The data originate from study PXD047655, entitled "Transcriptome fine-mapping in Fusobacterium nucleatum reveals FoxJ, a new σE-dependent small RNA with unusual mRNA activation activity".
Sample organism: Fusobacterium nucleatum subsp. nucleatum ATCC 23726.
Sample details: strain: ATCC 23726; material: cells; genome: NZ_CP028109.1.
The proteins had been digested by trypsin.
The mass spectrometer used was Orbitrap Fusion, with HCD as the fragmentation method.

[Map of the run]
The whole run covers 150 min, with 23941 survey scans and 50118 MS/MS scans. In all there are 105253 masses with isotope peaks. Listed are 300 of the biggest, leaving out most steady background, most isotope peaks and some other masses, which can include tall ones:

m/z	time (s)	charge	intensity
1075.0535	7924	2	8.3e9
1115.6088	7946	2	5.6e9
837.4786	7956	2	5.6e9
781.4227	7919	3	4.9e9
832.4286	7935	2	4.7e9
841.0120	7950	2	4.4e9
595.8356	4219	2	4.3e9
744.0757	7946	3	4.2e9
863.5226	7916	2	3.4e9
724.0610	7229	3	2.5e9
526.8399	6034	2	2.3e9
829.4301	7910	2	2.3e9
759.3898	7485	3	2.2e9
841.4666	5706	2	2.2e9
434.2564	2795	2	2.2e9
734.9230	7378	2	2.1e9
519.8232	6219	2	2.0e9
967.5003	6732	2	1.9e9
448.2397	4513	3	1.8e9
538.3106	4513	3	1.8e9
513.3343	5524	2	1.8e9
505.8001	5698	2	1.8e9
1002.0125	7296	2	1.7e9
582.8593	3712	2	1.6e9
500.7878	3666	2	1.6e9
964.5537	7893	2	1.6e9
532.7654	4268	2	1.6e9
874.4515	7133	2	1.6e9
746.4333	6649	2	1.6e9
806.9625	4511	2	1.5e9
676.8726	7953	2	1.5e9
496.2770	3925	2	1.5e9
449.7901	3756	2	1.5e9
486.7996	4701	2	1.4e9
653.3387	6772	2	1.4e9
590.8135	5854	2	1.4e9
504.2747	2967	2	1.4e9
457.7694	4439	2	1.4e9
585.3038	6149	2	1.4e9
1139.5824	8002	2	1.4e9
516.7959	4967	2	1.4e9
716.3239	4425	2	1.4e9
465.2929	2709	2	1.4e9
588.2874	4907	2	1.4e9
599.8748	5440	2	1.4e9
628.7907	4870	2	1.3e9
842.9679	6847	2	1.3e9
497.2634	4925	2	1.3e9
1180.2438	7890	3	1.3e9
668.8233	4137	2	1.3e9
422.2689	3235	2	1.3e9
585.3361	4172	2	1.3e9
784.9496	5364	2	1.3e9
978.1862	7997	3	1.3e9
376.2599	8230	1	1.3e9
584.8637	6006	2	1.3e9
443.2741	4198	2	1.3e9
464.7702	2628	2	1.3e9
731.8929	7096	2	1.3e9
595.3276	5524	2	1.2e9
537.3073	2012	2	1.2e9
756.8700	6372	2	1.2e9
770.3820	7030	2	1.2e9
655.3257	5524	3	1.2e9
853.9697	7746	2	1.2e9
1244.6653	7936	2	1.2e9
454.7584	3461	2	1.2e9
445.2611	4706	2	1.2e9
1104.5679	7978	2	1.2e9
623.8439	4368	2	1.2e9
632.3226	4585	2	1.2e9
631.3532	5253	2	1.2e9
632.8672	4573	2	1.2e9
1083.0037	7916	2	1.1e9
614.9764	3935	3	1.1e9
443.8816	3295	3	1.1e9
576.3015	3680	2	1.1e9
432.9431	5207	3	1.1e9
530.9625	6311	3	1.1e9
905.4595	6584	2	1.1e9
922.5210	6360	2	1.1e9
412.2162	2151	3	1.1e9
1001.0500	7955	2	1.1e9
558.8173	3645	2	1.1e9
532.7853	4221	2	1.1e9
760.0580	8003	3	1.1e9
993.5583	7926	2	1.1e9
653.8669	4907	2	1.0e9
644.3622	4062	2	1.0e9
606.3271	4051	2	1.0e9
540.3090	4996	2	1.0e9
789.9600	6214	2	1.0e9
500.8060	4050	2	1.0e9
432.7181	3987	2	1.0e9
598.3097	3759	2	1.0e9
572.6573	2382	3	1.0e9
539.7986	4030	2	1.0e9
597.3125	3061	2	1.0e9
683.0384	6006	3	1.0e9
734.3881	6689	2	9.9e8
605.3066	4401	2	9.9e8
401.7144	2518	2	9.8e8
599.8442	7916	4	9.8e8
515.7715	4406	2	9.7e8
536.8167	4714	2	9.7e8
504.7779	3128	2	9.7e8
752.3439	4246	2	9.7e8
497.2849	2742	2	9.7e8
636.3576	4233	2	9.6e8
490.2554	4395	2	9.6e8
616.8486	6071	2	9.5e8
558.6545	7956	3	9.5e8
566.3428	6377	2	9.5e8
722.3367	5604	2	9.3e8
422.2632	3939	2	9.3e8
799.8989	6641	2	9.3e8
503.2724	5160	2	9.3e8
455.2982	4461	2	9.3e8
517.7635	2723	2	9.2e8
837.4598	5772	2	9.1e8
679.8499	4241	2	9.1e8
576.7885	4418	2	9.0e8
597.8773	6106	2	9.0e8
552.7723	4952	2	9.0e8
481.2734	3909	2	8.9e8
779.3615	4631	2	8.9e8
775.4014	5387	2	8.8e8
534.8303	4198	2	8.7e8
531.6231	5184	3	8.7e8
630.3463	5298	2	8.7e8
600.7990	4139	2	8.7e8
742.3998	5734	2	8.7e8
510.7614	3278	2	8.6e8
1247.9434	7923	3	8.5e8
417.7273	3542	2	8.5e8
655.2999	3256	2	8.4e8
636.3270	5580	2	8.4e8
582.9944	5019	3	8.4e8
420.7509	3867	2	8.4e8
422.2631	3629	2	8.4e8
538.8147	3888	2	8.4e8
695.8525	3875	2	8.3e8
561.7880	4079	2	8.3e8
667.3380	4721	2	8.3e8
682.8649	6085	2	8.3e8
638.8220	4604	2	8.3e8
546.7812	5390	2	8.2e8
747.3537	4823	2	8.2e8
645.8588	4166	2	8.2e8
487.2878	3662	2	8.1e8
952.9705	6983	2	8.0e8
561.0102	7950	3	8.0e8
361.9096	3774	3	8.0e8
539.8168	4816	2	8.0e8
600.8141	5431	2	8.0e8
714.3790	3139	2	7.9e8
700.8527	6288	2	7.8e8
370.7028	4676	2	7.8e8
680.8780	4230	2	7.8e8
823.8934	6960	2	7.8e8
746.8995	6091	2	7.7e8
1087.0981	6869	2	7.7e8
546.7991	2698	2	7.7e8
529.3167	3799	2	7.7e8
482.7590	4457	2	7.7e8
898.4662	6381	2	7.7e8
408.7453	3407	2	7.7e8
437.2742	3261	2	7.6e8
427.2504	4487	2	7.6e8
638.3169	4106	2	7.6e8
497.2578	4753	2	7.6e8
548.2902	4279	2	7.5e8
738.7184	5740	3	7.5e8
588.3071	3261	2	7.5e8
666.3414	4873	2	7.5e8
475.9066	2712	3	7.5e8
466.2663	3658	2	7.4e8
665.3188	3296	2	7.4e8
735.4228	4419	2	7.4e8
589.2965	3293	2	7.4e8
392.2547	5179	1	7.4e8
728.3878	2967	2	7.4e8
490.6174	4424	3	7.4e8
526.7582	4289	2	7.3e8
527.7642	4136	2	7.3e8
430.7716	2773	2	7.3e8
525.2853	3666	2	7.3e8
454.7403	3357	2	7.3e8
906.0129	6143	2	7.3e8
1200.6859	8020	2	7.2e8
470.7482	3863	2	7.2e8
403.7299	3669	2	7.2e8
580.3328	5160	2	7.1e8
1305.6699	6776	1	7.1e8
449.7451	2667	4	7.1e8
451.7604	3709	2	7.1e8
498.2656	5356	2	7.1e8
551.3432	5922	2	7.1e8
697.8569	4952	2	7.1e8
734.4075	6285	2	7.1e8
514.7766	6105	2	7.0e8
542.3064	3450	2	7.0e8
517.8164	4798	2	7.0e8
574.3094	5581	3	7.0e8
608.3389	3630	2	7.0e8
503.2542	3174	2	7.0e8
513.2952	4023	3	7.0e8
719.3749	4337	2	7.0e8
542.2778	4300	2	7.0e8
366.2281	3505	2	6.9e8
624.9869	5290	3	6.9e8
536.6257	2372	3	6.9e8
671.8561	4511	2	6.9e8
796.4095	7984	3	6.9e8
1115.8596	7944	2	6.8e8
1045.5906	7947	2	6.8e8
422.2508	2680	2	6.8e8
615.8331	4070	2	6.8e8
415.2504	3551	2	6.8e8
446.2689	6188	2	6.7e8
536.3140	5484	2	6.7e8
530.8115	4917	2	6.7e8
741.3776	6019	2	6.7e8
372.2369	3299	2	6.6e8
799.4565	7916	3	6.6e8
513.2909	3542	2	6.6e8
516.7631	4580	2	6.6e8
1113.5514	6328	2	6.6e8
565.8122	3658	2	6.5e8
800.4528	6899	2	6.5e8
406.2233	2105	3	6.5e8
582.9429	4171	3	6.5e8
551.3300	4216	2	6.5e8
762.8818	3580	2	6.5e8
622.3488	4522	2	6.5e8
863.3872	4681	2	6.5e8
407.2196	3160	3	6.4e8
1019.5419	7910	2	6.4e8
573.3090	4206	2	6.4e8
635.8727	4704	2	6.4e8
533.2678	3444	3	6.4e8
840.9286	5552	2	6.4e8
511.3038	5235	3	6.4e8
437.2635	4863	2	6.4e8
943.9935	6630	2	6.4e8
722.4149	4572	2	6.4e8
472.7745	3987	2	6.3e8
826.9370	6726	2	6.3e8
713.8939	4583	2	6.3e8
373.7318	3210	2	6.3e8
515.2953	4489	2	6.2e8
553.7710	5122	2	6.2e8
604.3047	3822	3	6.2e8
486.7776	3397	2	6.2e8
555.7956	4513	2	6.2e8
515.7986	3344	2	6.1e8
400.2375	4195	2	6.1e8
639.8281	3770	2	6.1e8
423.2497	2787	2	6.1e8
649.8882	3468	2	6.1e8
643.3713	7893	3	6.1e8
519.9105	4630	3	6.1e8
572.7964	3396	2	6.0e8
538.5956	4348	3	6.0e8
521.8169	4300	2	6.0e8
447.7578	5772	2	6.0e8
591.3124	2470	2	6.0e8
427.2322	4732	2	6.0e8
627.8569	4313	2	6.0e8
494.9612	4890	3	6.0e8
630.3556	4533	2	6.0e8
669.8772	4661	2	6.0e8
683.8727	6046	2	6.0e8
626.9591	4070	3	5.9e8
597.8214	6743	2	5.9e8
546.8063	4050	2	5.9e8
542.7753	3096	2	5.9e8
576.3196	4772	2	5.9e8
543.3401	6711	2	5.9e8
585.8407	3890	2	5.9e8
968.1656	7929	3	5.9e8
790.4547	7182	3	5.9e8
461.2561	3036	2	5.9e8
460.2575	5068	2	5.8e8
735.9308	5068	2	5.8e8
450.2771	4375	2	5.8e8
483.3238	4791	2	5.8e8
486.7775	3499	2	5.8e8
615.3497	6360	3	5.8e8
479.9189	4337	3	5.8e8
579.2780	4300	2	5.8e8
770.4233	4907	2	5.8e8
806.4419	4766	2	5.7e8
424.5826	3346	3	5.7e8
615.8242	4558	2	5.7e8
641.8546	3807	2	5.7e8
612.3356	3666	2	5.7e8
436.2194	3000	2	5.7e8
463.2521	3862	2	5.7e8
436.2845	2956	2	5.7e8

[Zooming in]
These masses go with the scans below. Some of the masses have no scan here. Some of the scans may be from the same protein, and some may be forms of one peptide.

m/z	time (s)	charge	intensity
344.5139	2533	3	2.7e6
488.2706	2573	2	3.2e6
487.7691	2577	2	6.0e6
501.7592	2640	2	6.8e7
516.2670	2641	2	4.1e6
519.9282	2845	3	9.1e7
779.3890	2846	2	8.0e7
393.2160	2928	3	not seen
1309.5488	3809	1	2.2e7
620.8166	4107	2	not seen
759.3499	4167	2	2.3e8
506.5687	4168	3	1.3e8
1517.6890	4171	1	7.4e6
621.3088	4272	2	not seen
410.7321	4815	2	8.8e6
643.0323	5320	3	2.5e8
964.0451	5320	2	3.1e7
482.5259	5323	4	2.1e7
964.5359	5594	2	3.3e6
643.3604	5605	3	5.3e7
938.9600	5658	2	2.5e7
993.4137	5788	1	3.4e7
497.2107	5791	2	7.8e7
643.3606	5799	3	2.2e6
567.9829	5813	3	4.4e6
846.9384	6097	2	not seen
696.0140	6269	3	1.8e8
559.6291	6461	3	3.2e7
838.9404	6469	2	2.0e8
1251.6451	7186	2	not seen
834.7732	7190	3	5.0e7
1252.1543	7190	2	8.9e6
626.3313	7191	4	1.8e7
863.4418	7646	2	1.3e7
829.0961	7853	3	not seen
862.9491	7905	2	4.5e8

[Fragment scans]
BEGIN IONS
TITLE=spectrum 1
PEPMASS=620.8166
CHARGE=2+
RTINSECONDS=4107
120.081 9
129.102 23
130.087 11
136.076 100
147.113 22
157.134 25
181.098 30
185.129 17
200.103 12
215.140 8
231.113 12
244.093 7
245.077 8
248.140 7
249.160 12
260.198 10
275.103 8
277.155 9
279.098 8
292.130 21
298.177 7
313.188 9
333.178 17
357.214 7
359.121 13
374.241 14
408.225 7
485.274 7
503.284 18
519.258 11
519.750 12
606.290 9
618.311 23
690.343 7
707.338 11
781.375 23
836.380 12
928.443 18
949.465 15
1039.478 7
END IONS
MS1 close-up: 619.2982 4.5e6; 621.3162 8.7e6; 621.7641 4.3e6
What it could be:
1) IAQFYDENLK	very strong, 99%
From: UDP-4-keto-6-deoxy-N-acetylglucosamine 4-aminotransferase (pseC, D5RFF7)
Peak identities: 120.081 is imm F | 129.102 is y1-H2O | 130.087 is y1-NH3 | 136.076 is imm Y | 147.113 is y1 | 157.134 is a2 | 185.129 is b2 | 200.103 is int. AQ | 244.093 is int. EN | 245.077 is int. DE | 260.198 is y2 | 279.098 is int. YD | 313.188 is b3 | 357.214 is y3-NH3 | 359.121 is int. DEN | 374.241 is y3 | 485.274 is y4-H2O | 503.284 is y4 | 519.750 is y8-H2O++ | 606.290 is b5-NH3 | 618.311 is y5 | 781.375 is y6 | 928.443 is y7 | 1039.478 is y8-NH3
Likely interfering peptide: YQIETSWGEK/2 at m/z 620.80, with 292.130 is b2 | 333.178 is y3 | 519.258 is y4 | 707.338 is y6 | 836.380 is y7 | 949.465 is y8

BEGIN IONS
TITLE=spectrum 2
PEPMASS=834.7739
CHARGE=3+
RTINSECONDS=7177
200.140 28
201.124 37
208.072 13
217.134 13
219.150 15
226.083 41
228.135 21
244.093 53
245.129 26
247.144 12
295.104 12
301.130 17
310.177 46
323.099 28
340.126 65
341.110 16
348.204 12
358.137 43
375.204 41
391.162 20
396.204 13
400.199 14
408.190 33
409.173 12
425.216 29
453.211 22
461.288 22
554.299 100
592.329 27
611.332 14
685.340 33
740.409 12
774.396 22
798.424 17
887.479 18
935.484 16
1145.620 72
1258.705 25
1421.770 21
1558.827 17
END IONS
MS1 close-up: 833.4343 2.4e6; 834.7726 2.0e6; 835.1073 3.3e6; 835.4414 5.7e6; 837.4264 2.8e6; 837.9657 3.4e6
What it could be:
1) ENNIFVQVHYIPLHLMPFYK	very strong, 99%
From: UDP-4-keto-6-deoxy-N-acetylglucosamine 4-aminotransferase (pseC, D5RFF7)
Peak identities: 200.140 is int. NI-CO | 217.134 is int. PF-CO | 219.150 is int. FV-CO | 226.083 is b2-H2O | 228.135 is int. NI | 244.093 is b2 | 245.129 is int. PF | 247.144 is int. FV | 301.130 is int. HY | 310.177 is y2 | 340.126 is b3-H2O | 341.110 is b3-NH3 | 348.204 is int. PLH | 358.137 is b3 | 375.204 is int. NIF | 400.199 is int. VHY | 408.190 is int. PFY | 453.211 is b4-H2O | 461.288 is int. IPLH | 554.299 is y4 | 592.329 is int. PLHLM | 685.340 is y5 | 798.424 is y6 | 935.484 is y7 | 1145.620 is y9 | 1258.705 is y10 | 1421.770 is y11 | 1558.827 is y12

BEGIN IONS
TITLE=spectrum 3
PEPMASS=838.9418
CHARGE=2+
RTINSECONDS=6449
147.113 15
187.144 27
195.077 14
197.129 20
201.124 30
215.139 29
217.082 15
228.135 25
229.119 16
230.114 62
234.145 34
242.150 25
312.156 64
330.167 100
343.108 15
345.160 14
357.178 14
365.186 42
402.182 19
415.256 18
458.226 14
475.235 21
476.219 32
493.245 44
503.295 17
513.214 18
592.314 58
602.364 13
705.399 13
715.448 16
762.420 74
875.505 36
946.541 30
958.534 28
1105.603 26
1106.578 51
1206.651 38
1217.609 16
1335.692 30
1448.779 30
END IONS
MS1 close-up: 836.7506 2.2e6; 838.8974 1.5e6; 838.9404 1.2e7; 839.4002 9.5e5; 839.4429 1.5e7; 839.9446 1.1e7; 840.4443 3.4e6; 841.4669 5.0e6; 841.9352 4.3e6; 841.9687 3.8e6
What it could be:
1) ITDLQC(cam)ALGIVQMSK	very strong, 99%
From: UDP-4-keto-6-deoxy-N-acetylglucosamine 4-aminotransferase (pseC, D5RFF7)
Peak identities: 147.113 is y1 | 187.144 is a2 | 197.129 is b2-H2O | 201.124 is int. DL-CO | 215.139 is b2 | 217.082 is int. TD | 228.135 is int. VQ | 229.119 is int. DL | 234.145 is y2 | 242.150 is int. LQ | 312.156 is b3-H2O | 330.167 is b3 | 345.160 is int. C(cam)AL | 357.178 is int. DLQ | 365.186 is y3 | 402.182 is int. LQC(cam) | 458.226 is int. TDLQ | 475.235 is y4-H2O | 476.219 is y4-NH3 | 493.245 is y4 | 592.314 is y5 | 705.399 is y6 | 762.420 is y7 | 875.505 is y8 | 946.541 is y9 | 1106.578 is y10 | 1217.609 is y11-NH3

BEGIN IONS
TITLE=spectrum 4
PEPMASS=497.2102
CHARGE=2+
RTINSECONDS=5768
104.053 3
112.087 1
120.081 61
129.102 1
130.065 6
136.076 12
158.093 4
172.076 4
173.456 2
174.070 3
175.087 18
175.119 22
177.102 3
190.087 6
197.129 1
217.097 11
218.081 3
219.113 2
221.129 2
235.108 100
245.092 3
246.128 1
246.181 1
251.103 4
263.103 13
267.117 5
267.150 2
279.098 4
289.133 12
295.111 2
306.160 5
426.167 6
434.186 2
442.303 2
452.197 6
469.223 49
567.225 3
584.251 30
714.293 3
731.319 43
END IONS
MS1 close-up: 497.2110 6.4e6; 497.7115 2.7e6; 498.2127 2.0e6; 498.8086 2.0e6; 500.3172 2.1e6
What it could be:
1) DFFDYMR	very strong, 99%
From: UDP-4-keto-6-deoxy-N-acetylglucosamine 4-aminotransferase (pseC, D5RFF7)
Peak identities: 104.053 is imm M | 112.087 is imm R-NH3 | 120.081 is imm F | 136.076 is imm Y | 158.093 is y1-NH3 | 175.119 is y1 | 235.108 is a2 | 245.092 is b2-H2O | 251.103 is int. DY-CO | 263.103 is b2 | 267.117 is int. YM-CO | 279.098 is int. DY | 289.133 is y2-NH3 | 295.111 is int. YM | 306.160 is y2 | 426.167 is int. FDY | 452.197 is y3-NH3 | 469.223 is y3 | 567.225 is y4-NH3 | 584.251 is y4 | 714.293 is y5-NH3 | 731.319 is y5

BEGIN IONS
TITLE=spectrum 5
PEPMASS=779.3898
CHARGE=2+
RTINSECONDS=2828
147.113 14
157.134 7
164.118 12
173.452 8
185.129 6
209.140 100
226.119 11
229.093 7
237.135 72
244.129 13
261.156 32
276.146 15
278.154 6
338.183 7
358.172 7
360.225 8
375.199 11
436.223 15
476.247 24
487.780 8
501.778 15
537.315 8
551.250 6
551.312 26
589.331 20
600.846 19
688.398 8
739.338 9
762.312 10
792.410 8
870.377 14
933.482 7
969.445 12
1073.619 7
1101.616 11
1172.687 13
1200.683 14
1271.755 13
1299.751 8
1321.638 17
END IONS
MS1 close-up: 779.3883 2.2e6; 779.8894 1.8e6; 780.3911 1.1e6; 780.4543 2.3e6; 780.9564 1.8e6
What it could be:
1) HVTTGEGGMVLTNNK	very strong, 99%
From: UDP-4-keto-6-deoxy-N-acetylglucosamine 4-aminotransferase (pseC, D5RFF7)
Peak identities: 147.113 is y1 | 209.140 is a2 | 229.093 is int. NN | 237.135 is b2 | 244.129 is y2-NH3 | 261.156 is y2 | 338.183 is b3 | 358.172 is y3-NH3 | 375.199 is y3 | 476.247 is y4 | 589.331 is y5 | 688.398 is y6 | 739.338 is b8 | 870.377 is b9 | 933.482 is y9 | 969.445 is b10 | 1321.638 is y13

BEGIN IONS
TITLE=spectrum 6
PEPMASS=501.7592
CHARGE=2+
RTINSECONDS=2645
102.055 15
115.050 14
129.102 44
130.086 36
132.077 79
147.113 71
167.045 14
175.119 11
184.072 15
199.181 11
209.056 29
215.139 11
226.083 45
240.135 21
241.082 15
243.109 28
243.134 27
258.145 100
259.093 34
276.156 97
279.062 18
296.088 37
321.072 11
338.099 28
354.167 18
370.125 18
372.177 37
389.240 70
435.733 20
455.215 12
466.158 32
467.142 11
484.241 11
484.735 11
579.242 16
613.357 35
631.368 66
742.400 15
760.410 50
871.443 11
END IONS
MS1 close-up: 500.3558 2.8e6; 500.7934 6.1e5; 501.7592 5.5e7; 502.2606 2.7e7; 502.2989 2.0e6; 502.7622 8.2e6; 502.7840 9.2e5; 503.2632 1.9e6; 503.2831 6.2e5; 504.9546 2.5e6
What it could be:
1) NQEELIEK	very strong, 99%
From: UDP-4-keto-6-deoxy-N-acetylglucosamine 4-aminotransferase (pseC, D5RFF7)
Peak identities: 102.055 is imm E | 129.102 is y1-H2O | 130.086 is y1-NH3 | 147.113 is y1 | 215.139 is int. EL-CO | 226.083 is b2-NH3 | 241.082 is int. EE-H2O | 243.109 is b2 | 243.134 is int. EL | 258.145 is y2-H2O | 259.093 is int. EE | 276.156 is y2 | 354.167 is int. EEL-H2O | 372.177 is int. EEL | 389.240 is y3 | 435.733 is y7-H2O++ | 613.357 is y5-H2O | 631.368 is y5 | 742.400 is y6-H2O | 760.410 is y6 | 871.443 is y7-NH3

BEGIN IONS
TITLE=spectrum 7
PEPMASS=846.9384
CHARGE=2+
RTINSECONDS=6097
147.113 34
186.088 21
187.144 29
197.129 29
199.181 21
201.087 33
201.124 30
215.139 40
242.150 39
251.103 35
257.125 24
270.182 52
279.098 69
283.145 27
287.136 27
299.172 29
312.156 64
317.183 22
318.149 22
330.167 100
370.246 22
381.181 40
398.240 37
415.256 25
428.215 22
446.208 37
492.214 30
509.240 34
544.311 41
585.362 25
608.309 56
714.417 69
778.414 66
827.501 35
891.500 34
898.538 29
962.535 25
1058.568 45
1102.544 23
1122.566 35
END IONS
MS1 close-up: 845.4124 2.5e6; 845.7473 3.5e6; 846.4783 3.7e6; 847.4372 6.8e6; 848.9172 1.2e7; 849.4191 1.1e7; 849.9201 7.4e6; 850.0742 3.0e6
Against scan 3, the neutral mass is about 15.99 Da heavier. Recurring here: scan 3's b2, b3 and y1. Shifted by that mass: that scan's y3 to 381.181, y4 to 509.240, y5 to 608.309, y7 to 778.414, y8 to 891.500.
What it could be:
1) ITDLQC(cam)ALGIVQM(ox)SK	very strong, 99%
From: UDP-4-keto-6-deoxy-N-acetylglucosamine 4-aminotransferase (pseC, D5RFF7)
Peak identities: 147.113 is y1 | 187.144 is a2 | 197.129 is b2-H2O | 215.139 is b2 | 242.150 is int. LQ | 270.182 is int. GIV | 312.156 is b3-H2O | 317.183 is y3-CH4SO | 330.167 is b3 | 381.181 is y3 | 398.240 is int. GIVQ | 492.214 is y4-NH3 | 509.240 is y4 | 544.311 is y5-CH4SO | 608.309 is y5 | 714.417 is y7-CH4SO | 778.414 is y7 | 827.501 is y8-CH4SO | 891.500 is y8 | 898.538 is y9-CH4SO | 962.535 is y9 | 1058.568 is y10-CH4SO | 1122.566 is y10

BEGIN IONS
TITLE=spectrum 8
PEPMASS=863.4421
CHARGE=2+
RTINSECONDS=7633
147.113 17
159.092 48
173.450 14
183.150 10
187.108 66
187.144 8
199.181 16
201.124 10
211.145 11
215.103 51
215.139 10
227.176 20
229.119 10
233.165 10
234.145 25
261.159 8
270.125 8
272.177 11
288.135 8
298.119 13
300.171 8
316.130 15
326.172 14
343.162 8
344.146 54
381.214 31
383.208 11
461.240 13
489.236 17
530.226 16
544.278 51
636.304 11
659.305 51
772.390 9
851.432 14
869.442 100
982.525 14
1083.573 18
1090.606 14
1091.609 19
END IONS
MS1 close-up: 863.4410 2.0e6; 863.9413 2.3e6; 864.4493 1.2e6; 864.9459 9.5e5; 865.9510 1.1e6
What it could be:
1) DVEWLTLPLN(deam)YFSK	very strong, 99%
From: UDP-4-keto-6-deoxy-N-acetylglucosamine 4-aminotransferase (pseC, D5RFF7)
Peak identities: 147.113 is y1 | 159.092 is imm W | 183.150 is int. LP-CO | 187.108 is a2 | 187.144 is int. LT-CO | 201.124 is int. VE-CO | 211.145 is int. LP | 215.103 is b2 | 215.139 is int. LT | 229.119 is int. VE | 234.145 is y2 | 272.177 is int. WL-CO | 288.135 is int. EW-CO | 298.119 is int. EW-H2O | 300.171 is int. WL | 316.130 is int. EW | 326.172 is int. PLN(deam) | 344.146 is b3 | 381.214 is y3 | 489.236 is int. PLN(deam)Y | 530.226 is b4 | 544.278 is y4 | 636.304 is int. PLN(deam)YF | 659.305 is y5 | 772.390 is y6 | 851.432 is y7-H2O | 869.442 is y7 | 982.525 is y8 | 1083.573 is y9

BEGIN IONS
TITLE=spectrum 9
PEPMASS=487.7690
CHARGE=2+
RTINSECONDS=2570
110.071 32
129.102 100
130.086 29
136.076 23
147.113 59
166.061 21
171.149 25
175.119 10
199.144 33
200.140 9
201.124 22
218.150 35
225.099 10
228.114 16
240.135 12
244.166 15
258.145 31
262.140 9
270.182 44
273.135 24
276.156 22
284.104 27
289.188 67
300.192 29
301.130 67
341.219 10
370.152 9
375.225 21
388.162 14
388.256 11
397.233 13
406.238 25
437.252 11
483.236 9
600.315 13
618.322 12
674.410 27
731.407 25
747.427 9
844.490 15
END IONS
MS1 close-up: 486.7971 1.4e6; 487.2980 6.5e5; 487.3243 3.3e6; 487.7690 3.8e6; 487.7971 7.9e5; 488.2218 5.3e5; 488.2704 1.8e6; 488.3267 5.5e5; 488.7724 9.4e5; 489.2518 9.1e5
What it could be:
1) YHSLVVEK	very strong, 99%
From: Glutamine amidotransferase, class I (trpG, D5RFM3)
Peak identities: 110.071 is imm H | 129.102 is y1-H2O | 130.086 is y1-NH3 | 136.076 is imm Y | 147.113 is y1 | 171.149 is int. VV-CO | 199.144 is int. VV | 201.124 is int. SL | 225.099 is int. HS | 258.145 is y2-H2O | 273.135 is a2 | 276.156 is y2 | 300.192 is int. SLV | 301.130 is b2 | 370.152 is b3-H2O | 375.225 is y3 | 388.162 is b3 | 397.233 is y7-H2O++ | 406.238 is y7++ | 437.252 is int. HSLV | 483.236 is b4-H2O | 600.315 is b5 | 674.410 is y6

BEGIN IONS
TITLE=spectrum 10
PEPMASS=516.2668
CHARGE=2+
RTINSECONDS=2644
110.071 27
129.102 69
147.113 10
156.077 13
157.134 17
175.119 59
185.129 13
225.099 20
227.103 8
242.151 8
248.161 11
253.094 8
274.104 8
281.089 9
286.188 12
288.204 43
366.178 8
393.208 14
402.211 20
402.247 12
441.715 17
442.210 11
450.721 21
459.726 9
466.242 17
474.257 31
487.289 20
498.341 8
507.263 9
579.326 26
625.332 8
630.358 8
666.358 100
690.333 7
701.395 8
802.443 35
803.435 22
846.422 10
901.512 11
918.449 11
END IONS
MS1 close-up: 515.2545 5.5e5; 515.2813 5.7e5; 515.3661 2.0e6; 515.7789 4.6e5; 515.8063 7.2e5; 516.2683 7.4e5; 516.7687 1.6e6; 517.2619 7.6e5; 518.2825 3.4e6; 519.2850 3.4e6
What it could be:
1) LDHSLYQR	very strong, 99%
From: UDP-4-keto-6-deoxy-N-acetylglucosamine 4-aminotransferase (pseC, D5RFF7)
Peak identities: 110.071 is imm H | 175.119 is y1 | 225.099 is int. HS | 253.094 is int. DH | 366.178 is b3 | 393.208 is y6-H2O++ | 402.211 is y6++ | 450.721 is y7-H2O++ | 459.726 is y7++ | 466.242 is y3 | 507.263 is precursor-H2O++ | 579.326 is y4 | 666.358 is y5 | 918.449 is y7

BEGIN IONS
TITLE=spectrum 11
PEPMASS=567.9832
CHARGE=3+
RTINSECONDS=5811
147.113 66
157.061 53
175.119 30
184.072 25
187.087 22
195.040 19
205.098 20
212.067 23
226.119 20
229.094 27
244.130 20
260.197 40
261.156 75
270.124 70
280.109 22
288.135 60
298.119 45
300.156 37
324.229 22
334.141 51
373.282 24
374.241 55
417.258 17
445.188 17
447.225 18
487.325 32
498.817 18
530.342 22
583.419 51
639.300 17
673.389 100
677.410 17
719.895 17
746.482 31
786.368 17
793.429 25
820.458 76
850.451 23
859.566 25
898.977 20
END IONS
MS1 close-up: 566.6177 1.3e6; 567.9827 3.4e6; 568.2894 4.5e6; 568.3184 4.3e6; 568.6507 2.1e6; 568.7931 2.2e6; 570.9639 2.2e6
What it could be:
1) NNLNSYHLYPILLK	very strong, 99%
From: UDP-4-keto-6-deoxy-N-acetylglucosamine 4-aminotransferase (pseC, D5RFF7)
Peak identities: 147.113 is y1 | 212.067 is b2-NH3 | 229.094 is b2 | 260.197 is y2 | 324.229 is int. PIL | 373.282 is y3 | 498.817 is y8++ | 583.419 is y5 | 746.482 is y6 | 859.566 is y7

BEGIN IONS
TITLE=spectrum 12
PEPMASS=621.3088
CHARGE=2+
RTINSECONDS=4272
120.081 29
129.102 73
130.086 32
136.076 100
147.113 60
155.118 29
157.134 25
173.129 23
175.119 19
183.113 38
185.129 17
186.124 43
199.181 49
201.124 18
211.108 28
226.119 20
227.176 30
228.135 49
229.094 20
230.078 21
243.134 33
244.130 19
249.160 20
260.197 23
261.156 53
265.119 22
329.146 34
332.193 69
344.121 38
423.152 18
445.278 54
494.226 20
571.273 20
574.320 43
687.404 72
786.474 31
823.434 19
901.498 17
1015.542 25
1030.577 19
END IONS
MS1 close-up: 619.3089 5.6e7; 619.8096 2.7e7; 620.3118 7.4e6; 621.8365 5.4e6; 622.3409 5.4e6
What it could be:
1) IAQFYDEN(deam)LK	very weak, 25%
2) another sequence or form	moderate, 75%
From: UDP-4-keto-6-deoxy-N-acetylglucosamine 4-aminotransferase (pseC, D5RFF7), if the peptide is right
Peak identities: 120.081 is imm F | 129.102 is y1-H2O | 130.086 is y1-NH3 | 136.076 is imm Y | 147.113 is y1 | 157.134 is a2 | 185.129 is b2 | 260.197 is y2

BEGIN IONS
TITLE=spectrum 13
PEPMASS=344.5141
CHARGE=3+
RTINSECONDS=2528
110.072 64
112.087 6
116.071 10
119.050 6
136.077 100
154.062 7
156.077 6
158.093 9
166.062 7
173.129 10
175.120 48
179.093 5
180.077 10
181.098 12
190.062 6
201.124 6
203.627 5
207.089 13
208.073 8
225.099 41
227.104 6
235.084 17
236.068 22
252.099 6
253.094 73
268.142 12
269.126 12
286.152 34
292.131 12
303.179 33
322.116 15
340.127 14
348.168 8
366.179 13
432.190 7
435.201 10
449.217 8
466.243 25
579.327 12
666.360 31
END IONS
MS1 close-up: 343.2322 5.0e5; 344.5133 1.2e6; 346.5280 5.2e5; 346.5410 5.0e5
Same neutral mass as scan 10, in a different charge state, but 2 min earlier. The peaks in common include that scan's b3, y1, y3, y4 and y5.
What it could be:
1) LDHSLYQR	very strong, 99%
From: UDP-4-keto-6-deoxy-N-acetylglucosamine 4-aminotransferase (pseC, D5RFF7)
Peak identities: 110.072 is imm H | 112.087 is imm R-NH3 | 136.077 is imm Y | 158.093 is y1-NH3 | 175.120 is y1 | 201.124 is a2 | 207.089 is int. HS-H2O | 225.099 is int. HS | 253.094 is int. DH | 286.152 is y2-NH3 | 292.131 is int. YQ | 303.179 is y2 | 322.116 is int. DHS-H2O | 340.127 is int. DHS | 348.168 is b3-H2O | 366.179 is b3 | 435.201 is b4-H2O | 449.217 is y3-NH3 | 466.243 is y3 | 579.327 is y4 | 666.360 is y5

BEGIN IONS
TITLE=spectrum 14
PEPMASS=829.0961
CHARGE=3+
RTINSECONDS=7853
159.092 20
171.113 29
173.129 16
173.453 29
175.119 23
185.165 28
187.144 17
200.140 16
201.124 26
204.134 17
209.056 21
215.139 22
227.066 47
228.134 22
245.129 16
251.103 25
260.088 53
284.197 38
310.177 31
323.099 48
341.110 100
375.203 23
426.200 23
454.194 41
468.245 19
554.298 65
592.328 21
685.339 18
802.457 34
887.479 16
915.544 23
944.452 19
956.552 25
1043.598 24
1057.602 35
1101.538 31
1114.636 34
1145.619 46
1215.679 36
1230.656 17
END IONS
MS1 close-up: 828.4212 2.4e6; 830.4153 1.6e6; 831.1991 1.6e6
What it could be:
1) EN(-nh3)NIFVQVHYIPLHLMPFYK	very weak, 35%
2) another sequence or form	moderate, 65%
From: UDP-4-keto-6-deoxy-N-acetylglucosamine 4-aminotransferase (pseC, D5RFF7), if the peptide is right
Peak identities: 209.056 is b2-H2O | 227.066 is b2 | 310.177 is y2 | 323.099 is b3-H2O | 341.110 is b3 | 375.203 is int. NIF | 426.200 is a4 | 454.194 is b4 | 468.245 is y7++ | 554.298 is y4 | 592.328 is int. PLHLM | 685.339 is y5 | 1145.619 is y9

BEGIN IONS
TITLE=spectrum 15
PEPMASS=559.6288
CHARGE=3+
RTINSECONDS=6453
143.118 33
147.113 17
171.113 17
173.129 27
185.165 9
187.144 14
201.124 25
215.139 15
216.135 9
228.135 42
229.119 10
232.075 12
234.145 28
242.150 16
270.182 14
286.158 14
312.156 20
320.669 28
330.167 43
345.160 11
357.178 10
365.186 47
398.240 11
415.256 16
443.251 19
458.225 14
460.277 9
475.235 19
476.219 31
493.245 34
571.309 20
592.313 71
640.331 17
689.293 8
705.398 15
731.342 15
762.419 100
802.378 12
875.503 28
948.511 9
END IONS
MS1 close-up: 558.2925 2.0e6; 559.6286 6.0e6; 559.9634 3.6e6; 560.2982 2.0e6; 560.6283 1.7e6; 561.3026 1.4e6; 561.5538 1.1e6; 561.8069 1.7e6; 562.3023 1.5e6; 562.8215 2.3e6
The same neutral mass as scan 3, in a different charge state and at about the same time. Shared peaks include that scan's y1, y2, y3, y4, y5, y6, y7 and y8.
What it could be:
1) ITDLQC(cam)ALGIVQMSK	very strong, 99%
From: UDP-4-keto-6-deoxy-N-acetylglucosamine 4-aminotransferase (pseC, D5RFF7)
Peak identities: 143.118 is int. LG-CO | 147.113 is y1 | 171.113 is int. LG | 187.144 is a2 | 201.124 is int. DL-CO | 215.139 is b2 | 216.135 is y2-H2O | 228.135 is int. VQ | 229.119 is int. DL | 232.075 is int. C(cam)A | 234.145 is y2 | 242.150 is int. LQ | 270.182 is int. GIV | 312.156 is b3-H2O | 330.167 is b3 | 345.160 is int. C(cam)AL | 357.178 is int. DLQ | 365.186 is y3 | 398.240 is int. GIVQ | 415.256 is a4 | 443.251 is b4 | 458.225 is int. TDLQ | 475.235 is y4-H2O | 476.219 is y4-NH3 | 493.245 is y4 | 571.309 is b5 | 592.313 is y5 | 705.398 is y6 | 731.342 is b6 | 762.419 is y7 | 802.378 is b7 | 875.503 is y8

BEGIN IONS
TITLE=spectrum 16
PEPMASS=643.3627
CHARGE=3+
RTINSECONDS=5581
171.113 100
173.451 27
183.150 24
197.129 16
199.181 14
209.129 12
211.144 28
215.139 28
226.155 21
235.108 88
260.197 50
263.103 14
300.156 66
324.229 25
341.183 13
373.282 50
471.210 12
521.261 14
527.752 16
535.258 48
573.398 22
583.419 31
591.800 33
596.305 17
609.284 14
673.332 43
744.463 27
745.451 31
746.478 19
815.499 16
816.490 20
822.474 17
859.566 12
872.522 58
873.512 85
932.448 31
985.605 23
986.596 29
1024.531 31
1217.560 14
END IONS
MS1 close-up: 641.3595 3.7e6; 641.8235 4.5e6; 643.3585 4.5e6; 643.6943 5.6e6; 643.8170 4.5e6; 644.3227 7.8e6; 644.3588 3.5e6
Relative to scan 11, this peptide measures about 226.14 Da heavier. Recurring here: scan 11's y2, y3, y5, y6 and y7.
What it could be:
1) KPN(deam)NLNSYHLYPILLK	moderate, 65%
2) KPNN(deam)LNSYHLYPILLK	very weak, 15%
3) KPNNLN(deam)SYHLYPILLK	very weak, 15%
Too few site-determining ions to place the modification firmly.
From: UDP-4-keto-6-deoxy-N-acetylglucosamine 4-aminotransferase (pseC, D5RFF7)
Peak identities (first sequence): 209.129 is b2-NH3 | 226.155 is b2 | 260.197 is y2 | 324.229 is int. PIL | 341.183 is b3 | 373.282 is y3 | 535.258 is b9++ | 583.419 is y5 | 591.800 is b10++ | 673.332 is b11++ | 746.478 is y6 | 859.566 is y7 | 932.448 is b8

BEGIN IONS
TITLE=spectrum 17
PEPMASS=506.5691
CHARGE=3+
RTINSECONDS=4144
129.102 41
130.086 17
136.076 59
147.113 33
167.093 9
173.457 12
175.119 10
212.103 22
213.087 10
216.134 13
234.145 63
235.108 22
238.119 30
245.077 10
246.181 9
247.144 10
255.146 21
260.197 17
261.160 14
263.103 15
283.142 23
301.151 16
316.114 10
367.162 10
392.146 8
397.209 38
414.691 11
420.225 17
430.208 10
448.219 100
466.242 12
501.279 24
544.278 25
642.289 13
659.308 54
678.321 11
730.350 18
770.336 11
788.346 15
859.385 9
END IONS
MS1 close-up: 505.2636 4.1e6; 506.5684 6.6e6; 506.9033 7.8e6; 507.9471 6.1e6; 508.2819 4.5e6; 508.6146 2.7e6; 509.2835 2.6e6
What it could be:
1) KGDFPNAEDFYSK	very strong, 99%
From: UDP-4-keto-6-deoxy-N-acetylglucosamine 4-aminotransferase (pseC, D5RFF7)
Peak identities: 129.102 is y1-H2O | 130.086 is y1-NH3 | 136.076 is imm Y | 147.113 is y1 | 212.103 is int. PN | 216.134 is y2-H2O | 234.145 is y2 | 235.108 is int. DF-CO | 245.077 is int. ED | 263.103 is int. DF | 283.142 is b3-H2O | 301.151 is b3 | 316.114 is int. AED | 392.146 is int. EDF | 397.209 is y3 | 420.225 is a4 | 430.208 is int. FPNA | 448.219 is b4 | 544.278 is y4 | 642.289 is b6-NH3 | 730.350 is b7 | 770.336 is y6-H2O | 788.346 is y6

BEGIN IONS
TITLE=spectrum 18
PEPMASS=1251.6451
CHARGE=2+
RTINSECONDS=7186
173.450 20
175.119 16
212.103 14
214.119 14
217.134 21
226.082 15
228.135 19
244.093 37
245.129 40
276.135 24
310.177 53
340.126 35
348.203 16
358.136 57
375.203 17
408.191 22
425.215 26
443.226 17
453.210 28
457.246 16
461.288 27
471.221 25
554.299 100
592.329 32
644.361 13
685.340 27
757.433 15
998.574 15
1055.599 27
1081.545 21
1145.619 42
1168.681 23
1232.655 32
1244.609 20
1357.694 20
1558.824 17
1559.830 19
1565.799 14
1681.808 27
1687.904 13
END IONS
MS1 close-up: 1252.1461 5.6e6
Same neutral mass as scan 2, at another charge and at about the same time. The peaks in common include scan 2's b2, b3, y2, y4, y5, y9 and y12.
What it could be:
1) ENNIFVQVHYIPLHLMPFYK	strong, 90%
From: UDP-4-keto-6-deoxy-N-acetylglucosamine 4-aminotransferase (pseC, D5RFF7)
Peak identities: 217.134 is int. PF-CO | 226.082 is b2-H2O | 228.135 is int. NI | 244.093 is b2 | 245.129 is int. PF | 310.177 is y2 | 340.126 is b3-H2O | 348.203 is int. PLH | 358.136 is b3 | 375.203 is int. NIF | 408.191 is int. PFY | 443.226 is a4 | 453.210 is b4-H2O | 457.246 is y3 | 461.288 is int. IPLH | 471.221 is b4 | 554.299 is y4 | 592.329 is int. PLHLM | 685.340 is y5 | 1081.545 is b9 | 1145.619 is y9 | 1244.609 is b10 | 1357.694 is b11 | 1558.824 is y12 | 1559.830 is y12 iso1

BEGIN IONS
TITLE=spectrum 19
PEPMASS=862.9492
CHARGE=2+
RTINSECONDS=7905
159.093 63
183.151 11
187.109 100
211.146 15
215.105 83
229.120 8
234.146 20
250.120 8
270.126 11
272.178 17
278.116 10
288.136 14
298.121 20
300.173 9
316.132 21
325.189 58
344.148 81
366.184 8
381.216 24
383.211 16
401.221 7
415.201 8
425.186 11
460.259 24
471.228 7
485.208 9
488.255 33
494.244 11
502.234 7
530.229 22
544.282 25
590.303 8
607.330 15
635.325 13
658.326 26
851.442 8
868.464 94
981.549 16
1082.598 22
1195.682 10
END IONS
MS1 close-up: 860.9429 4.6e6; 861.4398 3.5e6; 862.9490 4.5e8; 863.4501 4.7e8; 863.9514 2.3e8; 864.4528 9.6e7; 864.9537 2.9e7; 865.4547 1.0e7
Against scan 8, this peptide measures about 0.99 Da lighter. Shared peaks include that scan's b2, b3, b4, y2, y3 and y4. Shifted by that mass: that scan's y5 to 658.326, y7 to 868.464, y8 to 981.549, y9 to 1082.598.
What it could be:
1) DVEWLTLPLNYFSK	very strong, 99%
From: UDP-4-keto-6-deoxy-N-acetylglucosamine 4-aminotransferase (pseC, D5RFF7)
Peak identities: 159.093 is imm W | 183.151 is int. LP-CO | 187.109 is a2 | 211.146 is int. LP | 215.105 is b2 | 229.120 is int. VE | 234.146 is y2 | 250.120 is int. NY-CO | 272.178 is int. WL-CO | 278.116 is int. NY | 288.136 is int. EW-CO | 298.121 is int. EW-H2O | 300.173 is int. WL | 316.132 is int. EW | 325.189 is int. PLN | 344.148 is b3 | 381.216 is y3 | 383.211 is int. WLT-H2O | 401.221 is int. WLT | 415.201 is int. VEW | 425.186 is int. NYF | 488.255 is int. PLNY | 502.234 is a4 | 530.229 is b4 | 544.282 is y4 | 635.325 is int. PLNYF | 658.326 is y5 | 851.442 is y7-NH3 | 868.464 is y7 | 981.549 is y8 | 1082.598 is y9 | 1195.682 is y10

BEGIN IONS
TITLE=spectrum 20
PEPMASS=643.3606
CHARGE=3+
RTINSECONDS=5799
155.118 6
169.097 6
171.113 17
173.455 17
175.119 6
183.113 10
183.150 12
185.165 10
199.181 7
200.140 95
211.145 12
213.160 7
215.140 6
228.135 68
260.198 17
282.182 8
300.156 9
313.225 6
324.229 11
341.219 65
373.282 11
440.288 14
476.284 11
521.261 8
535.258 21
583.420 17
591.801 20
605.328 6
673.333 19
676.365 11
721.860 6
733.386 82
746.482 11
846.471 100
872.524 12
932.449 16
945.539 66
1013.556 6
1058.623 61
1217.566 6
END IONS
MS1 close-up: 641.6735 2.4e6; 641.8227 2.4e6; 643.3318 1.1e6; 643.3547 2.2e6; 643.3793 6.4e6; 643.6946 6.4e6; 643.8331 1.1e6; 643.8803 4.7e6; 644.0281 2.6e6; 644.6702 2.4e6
What it could be:
1) KPNN(deam)LNSYHLYPILLK	very weak, 30%
2) KPNNLN(deam)SYHLYPILLK	very weak, 30%
3) KPN(deam)NLNSYHLYPILLK	very weak, 30%
4) another sequence or form	very weak, 10%
Too few site-determining ions to place the modification firmly.
From: UDP-4-keto-6-deoxy-N-acetylglucosamine 4-aminotransferase (pseC, D5RFF7)
Peak identities (first sequence): 260.198 is y2 | 373.282 is y3 | 535.258 is b9++ | 583.420 is y5 | 591.801 is b10++ | 673.333 is b11++ | 721.860 is b12++ | 746.482 is y6 | 932.449 is b8

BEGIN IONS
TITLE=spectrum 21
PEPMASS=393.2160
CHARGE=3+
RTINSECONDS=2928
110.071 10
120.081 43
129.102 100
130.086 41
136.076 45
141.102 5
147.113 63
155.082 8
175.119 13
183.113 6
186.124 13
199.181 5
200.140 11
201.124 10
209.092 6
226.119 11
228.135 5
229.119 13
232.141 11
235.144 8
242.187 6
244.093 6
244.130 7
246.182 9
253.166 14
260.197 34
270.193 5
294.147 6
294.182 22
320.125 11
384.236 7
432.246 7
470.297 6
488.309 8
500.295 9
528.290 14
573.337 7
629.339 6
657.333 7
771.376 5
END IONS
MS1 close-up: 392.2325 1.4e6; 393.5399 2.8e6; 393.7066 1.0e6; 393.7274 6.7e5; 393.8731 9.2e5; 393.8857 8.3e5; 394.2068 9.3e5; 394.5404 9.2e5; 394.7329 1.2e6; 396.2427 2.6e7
What it could be:
1) IRNSGENIFK	very strong, 99%
From: Glutamine amidotransferase, class I (trpG, D5RFM3)
Peak identities: 120.081 is imm F | 129.102 is y1-H2O | 130.086 is y1-NH3 | 147.113 is y1 | 253.166 is b2-NH3 | 270.193 is b2 | 294.182 is y2 | 384.236 is b3 | 500.295 is a5 | 528.290 is b5 | 629.339 is a6 | 657.333 is b6 | 771.376 is b7

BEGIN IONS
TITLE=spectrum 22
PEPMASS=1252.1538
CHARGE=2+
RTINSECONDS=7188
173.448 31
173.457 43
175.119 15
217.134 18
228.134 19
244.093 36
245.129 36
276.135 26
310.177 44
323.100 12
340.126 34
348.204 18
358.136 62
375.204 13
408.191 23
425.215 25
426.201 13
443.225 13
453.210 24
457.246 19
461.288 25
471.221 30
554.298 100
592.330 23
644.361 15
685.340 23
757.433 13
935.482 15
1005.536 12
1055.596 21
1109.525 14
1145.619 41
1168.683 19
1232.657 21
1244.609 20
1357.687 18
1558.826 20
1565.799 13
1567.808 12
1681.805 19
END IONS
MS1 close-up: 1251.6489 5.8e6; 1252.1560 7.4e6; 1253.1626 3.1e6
What it could be:
1) ENNIFVQVHYIPLHLMPFYK picked at isotope +1	very strong, 99%
From: UDP-4-keto-6-deoxy-N-acetylglucosamine 4-aminotransferase (pseC, D5RFF7)
Peak identities: 217.134 is int. PF-CO | 228.134 is int. NI | 244.093 is b2 | 245.129 is int. PF | 310.177 is y2 | 340.126 is b3-H2O | 348.204 is int. PLH | 358.136 is b3 | 375.204 is int. NIF | 408.191 is int. PFY | 443.225 is a4 | 453.210 is b4-H2O | 457.246 is y3 | 461.288 is int. IPLH | 471.221 is b4 | 554.298 is y4 | 592.330 is int. PLHLM | 685.340 is y5 | 935.482 is y7 | 1145.619 is y9 | 1244.609 is b10 | 1357.687 is b11 | 1558.826 is y12

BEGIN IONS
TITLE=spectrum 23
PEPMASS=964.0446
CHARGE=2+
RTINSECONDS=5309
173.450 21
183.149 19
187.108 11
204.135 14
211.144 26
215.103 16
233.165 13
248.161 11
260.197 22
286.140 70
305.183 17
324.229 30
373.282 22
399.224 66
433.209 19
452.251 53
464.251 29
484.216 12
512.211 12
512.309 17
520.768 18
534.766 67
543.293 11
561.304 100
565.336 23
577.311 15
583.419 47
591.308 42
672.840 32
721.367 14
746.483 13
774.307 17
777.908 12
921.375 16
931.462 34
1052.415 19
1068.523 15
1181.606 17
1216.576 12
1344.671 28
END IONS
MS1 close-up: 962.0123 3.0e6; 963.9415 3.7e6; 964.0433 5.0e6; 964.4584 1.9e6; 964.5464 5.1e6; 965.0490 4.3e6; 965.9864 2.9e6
Relative to scan 11, this peptide measures about 225.15 Da heavier. The peaks in common include scan 11's y2, y3, y5 and y6.
What it could be:
1) KPNNLNSYHLYPILLK	strong, 90%
From: UDP-4-keto-6-deoxy-N-acetylglucosamine 4-aminotransferase (pseC, D5RFF7)
Peak identities: 260.197 is y2 | 324.229 is int. PIL | 373.282 is y3 | 534.766 is b9++ | 583.419 is y5 | 591.308 is b10++ | 672.840 is b11++ | 721.367 is b12++ | 746.483 is y6 | 777.908 is b13++ | 931.462 is b8 | 1068.523 is b9 | 1181.606 is b10 | 1344.671 is b11

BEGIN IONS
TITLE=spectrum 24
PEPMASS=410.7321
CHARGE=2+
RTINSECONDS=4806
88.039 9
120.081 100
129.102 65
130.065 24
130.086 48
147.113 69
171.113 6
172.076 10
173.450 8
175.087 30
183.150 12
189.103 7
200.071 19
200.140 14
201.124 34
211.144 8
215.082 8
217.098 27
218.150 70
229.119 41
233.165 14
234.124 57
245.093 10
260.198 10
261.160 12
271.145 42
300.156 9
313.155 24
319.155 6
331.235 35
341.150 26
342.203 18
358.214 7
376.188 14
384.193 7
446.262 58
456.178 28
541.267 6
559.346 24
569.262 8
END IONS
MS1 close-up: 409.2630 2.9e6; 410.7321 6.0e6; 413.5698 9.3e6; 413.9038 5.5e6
What it could be:
1) NFLDLAK	very strong, 99%
From: Glutamine amidotransferase, class I (trpG, D5RFM3)
Peak identities: 88.039 is imm D | 120.081 is imm F | 129.102 is y1-H2O | 130.086 is y1-NH3 | 147.113 is y1 | 200.140 is y2-H2O | 201.124 is y2-NH3 | 218.150 is y2 | 229.119 is int. LD | 233.165 is int. FL-CO | 234.124 is a2 | 245.093 is b2-NH3 | 261.160 is int. FL | 300.156 is int. DLA | 331.235 is y3 | 342.203 is int. LDL | 376.188 is int. FLD | 446.262 is y4 | 559.346 is y5

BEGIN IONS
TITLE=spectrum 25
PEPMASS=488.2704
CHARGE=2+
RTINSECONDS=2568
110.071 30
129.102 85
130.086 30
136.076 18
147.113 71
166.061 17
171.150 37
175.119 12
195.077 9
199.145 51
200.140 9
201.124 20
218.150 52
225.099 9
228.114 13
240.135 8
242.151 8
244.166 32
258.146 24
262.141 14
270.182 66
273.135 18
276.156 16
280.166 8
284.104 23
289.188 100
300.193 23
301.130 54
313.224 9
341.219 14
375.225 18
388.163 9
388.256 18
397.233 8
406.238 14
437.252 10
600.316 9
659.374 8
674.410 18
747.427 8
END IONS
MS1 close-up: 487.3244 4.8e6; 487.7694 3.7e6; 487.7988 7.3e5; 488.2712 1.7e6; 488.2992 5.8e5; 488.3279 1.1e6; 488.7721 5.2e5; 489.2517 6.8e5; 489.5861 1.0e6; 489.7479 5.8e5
What it could be:
1) YHSLVVEK picked at isotope +1	very strong, 99%
From: Glutamine amidotransferase, class I (trpG, D5RFM3)
Peak identities: 110.071 is imm H | 129.102 is y1-H2O | 130.086 is y1-NH3 | 136.076 is imm Y | 147.113 is y1 | 258.146 is y2-H2O | 273.135 is a2 | 276.156 is y2 | 300.193 is int. SLV | 301.130 is b2 | 375.225 is y3 | 388.163 is b3 | 397.233 is y7-H2O++ | 406.238 is y7++ | 437.252 is int. HSLV | 600.316 is b5 | 674.410 is y6

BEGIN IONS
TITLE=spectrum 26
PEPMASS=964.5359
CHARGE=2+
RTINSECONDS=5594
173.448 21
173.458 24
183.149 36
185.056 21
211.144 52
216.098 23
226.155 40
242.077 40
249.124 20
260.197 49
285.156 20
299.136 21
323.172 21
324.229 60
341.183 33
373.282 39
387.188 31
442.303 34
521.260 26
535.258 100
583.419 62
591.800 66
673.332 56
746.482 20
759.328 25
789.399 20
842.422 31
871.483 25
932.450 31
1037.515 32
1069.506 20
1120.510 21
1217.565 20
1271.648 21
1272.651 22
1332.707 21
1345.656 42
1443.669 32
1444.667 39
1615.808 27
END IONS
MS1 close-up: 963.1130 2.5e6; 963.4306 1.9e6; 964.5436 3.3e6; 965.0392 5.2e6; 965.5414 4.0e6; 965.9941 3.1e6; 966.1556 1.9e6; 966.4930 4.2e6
Compared with scan 23, the neutral mass is about 0.98 Da heavier. Shared peaks include that scan's y2, y3, y5 and y6. Moved by the same mass, divided by the ion's charge: that scan's b8 to 932.450, b9 to 1069.506, b9++ to 535.258, b10++ to 591.800, b11 to 1345.656.
What it could be:
1) KPN(deam)NLNSYHLYPILLK	moderate, 70%
2) PKN(deam)NLNSYHLYPILLK	very weak, 15%
3) KPNNLN(deam)SYHLYPILLK	very weak, 5%
4) KPNN(deam)LNSYHLYPILLK	very weak, 5%
From: UDP-4-keto-6-deoxy-N-acetylglucosamine 4-aminotransferase (pseC, D5RFF7), if the peptide is right
Peak identities (first sequence): 183.149 is int. PI-CO | 211.144 is int. PI | 226.155 is b2 | 260.197 is y2 | 323.172 is b3-H2O | 324.229 is int. PIL | 341.183 is b3 | 373.282 is y3 | 535.258 is b9++ | 583.419 is y5 | 591.800 is b10++ | 673.332 is b11++ | 746.482 is y6 | 932.450 is b8 | 1069.506 is b9 | 1345.656 is b11

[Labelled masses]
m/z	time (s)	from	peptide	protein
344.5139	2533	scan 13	LDHSLYQR	pseC
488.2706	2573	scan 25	YHSLVVEK picked at isotope +1	trpG
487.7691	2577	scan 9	YHSLVVEK	trpG
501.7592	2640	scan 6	NQEELIEK	pseC
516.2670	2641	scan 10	LDHSLYQR	pseC
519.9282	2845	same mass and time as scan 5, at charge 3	HVTTGEGGMVLTNNK	pseC
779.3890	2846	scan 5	HVTTGEGGMVLTNNK	pseC
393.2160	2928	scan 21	IRNSGENIFK	trpG
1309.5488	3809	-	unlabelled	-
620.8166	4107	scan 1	IAQFYDENLK	pseC
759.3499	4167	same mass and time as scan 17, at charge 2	KGDFPNAEDFYSK	pseC
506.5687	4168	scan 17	KGDFPNAEDFYSK	pseC
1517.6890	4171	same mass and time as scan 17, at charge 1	KGDFPNAEDFYSK	pseC
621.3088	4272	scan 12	IAQFYDEN(deam)LK (only a guess)	pseC, if the peptide is right
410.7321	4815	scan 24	NFLDLAK	trpG
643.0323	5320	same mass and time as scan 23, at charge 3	KPNNLNSYHLYPILLK	pseC
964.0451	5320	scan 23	KPNNLNSYHLYPILLK	pseC
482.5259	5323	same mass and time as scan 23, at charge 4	KPNNLNSYHLYPILLK	pseC
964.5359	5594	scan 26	KPN(deam)NLNSYHLYPILLK (uncertain)	pseC, if the peptide is right
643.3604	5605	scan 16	KPN(deam)NLNSYHLYPILLK (site uncertain)	pseC
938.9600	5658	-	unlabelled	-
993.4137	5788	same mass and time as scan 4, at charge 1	DFFDYMR	pseC
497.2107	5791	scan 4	DFFDYMR	pseC
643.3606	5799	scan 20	KPNN(deam)LNSYHLYPILLK (site uncertain)	pseC
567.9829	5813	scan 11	NNLNSYHLYPILLK	pseC
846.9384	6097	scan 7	ITDLQC(cam)ALGIVQM(ox)SK	pseC
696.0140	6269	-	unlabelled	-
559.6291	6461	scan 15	ITDLQC(cam)ALGIVQMSK	pseC
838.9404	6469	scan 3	ITDLQC(cam)ALGIVQMSK	pseC
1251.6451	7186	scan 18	ENNIFVQVHYIPLHLMPFYK	pseC
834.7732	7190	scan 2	ENNIFVQVHYIPLHLMPFYK	pseC
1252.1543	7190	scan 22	ENNIFVQVHYIPLHLMPFYK picked at isotope +1	pseC
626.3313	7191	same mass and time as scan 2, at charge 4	ENNIFVQVHYIPLHLMPFYK	pseC
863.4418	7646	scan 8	DVEWLTLPLN(deam)YFSK	pseC
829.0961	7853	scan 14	EN(-nh3)NIFVQVHYIPLHLMPFYK (only a guess)	pseC, if the peptide is right
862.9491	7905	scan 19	DVEWLTLPLNYFSK	pseC

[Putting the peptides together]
- Scans 1, 2, 3, 4, 5, 6, 7, 8, 10, 11, 13, 15, 16, 17, 18, 19, 20, 22 and 23: 11 peptides of UDP-4-keto-6-deoxy-N-acetylglucosamine 4-aminotransferase (pseC, D5RFF7). These scans cover residues 185-199, 216-223, 240-262, 265-288, 302-317, 324-350 and 357-369 of its 400 residues. Scans 12, 14 and 26 may belong here too.
- Scans 9, 21, 24 and 25: 3 peptides of Glutamine amidotransferase, class I (trpG, D5RFM3). These scans cover residues 111-120, 131-138 and 187-193 of its 203 residues.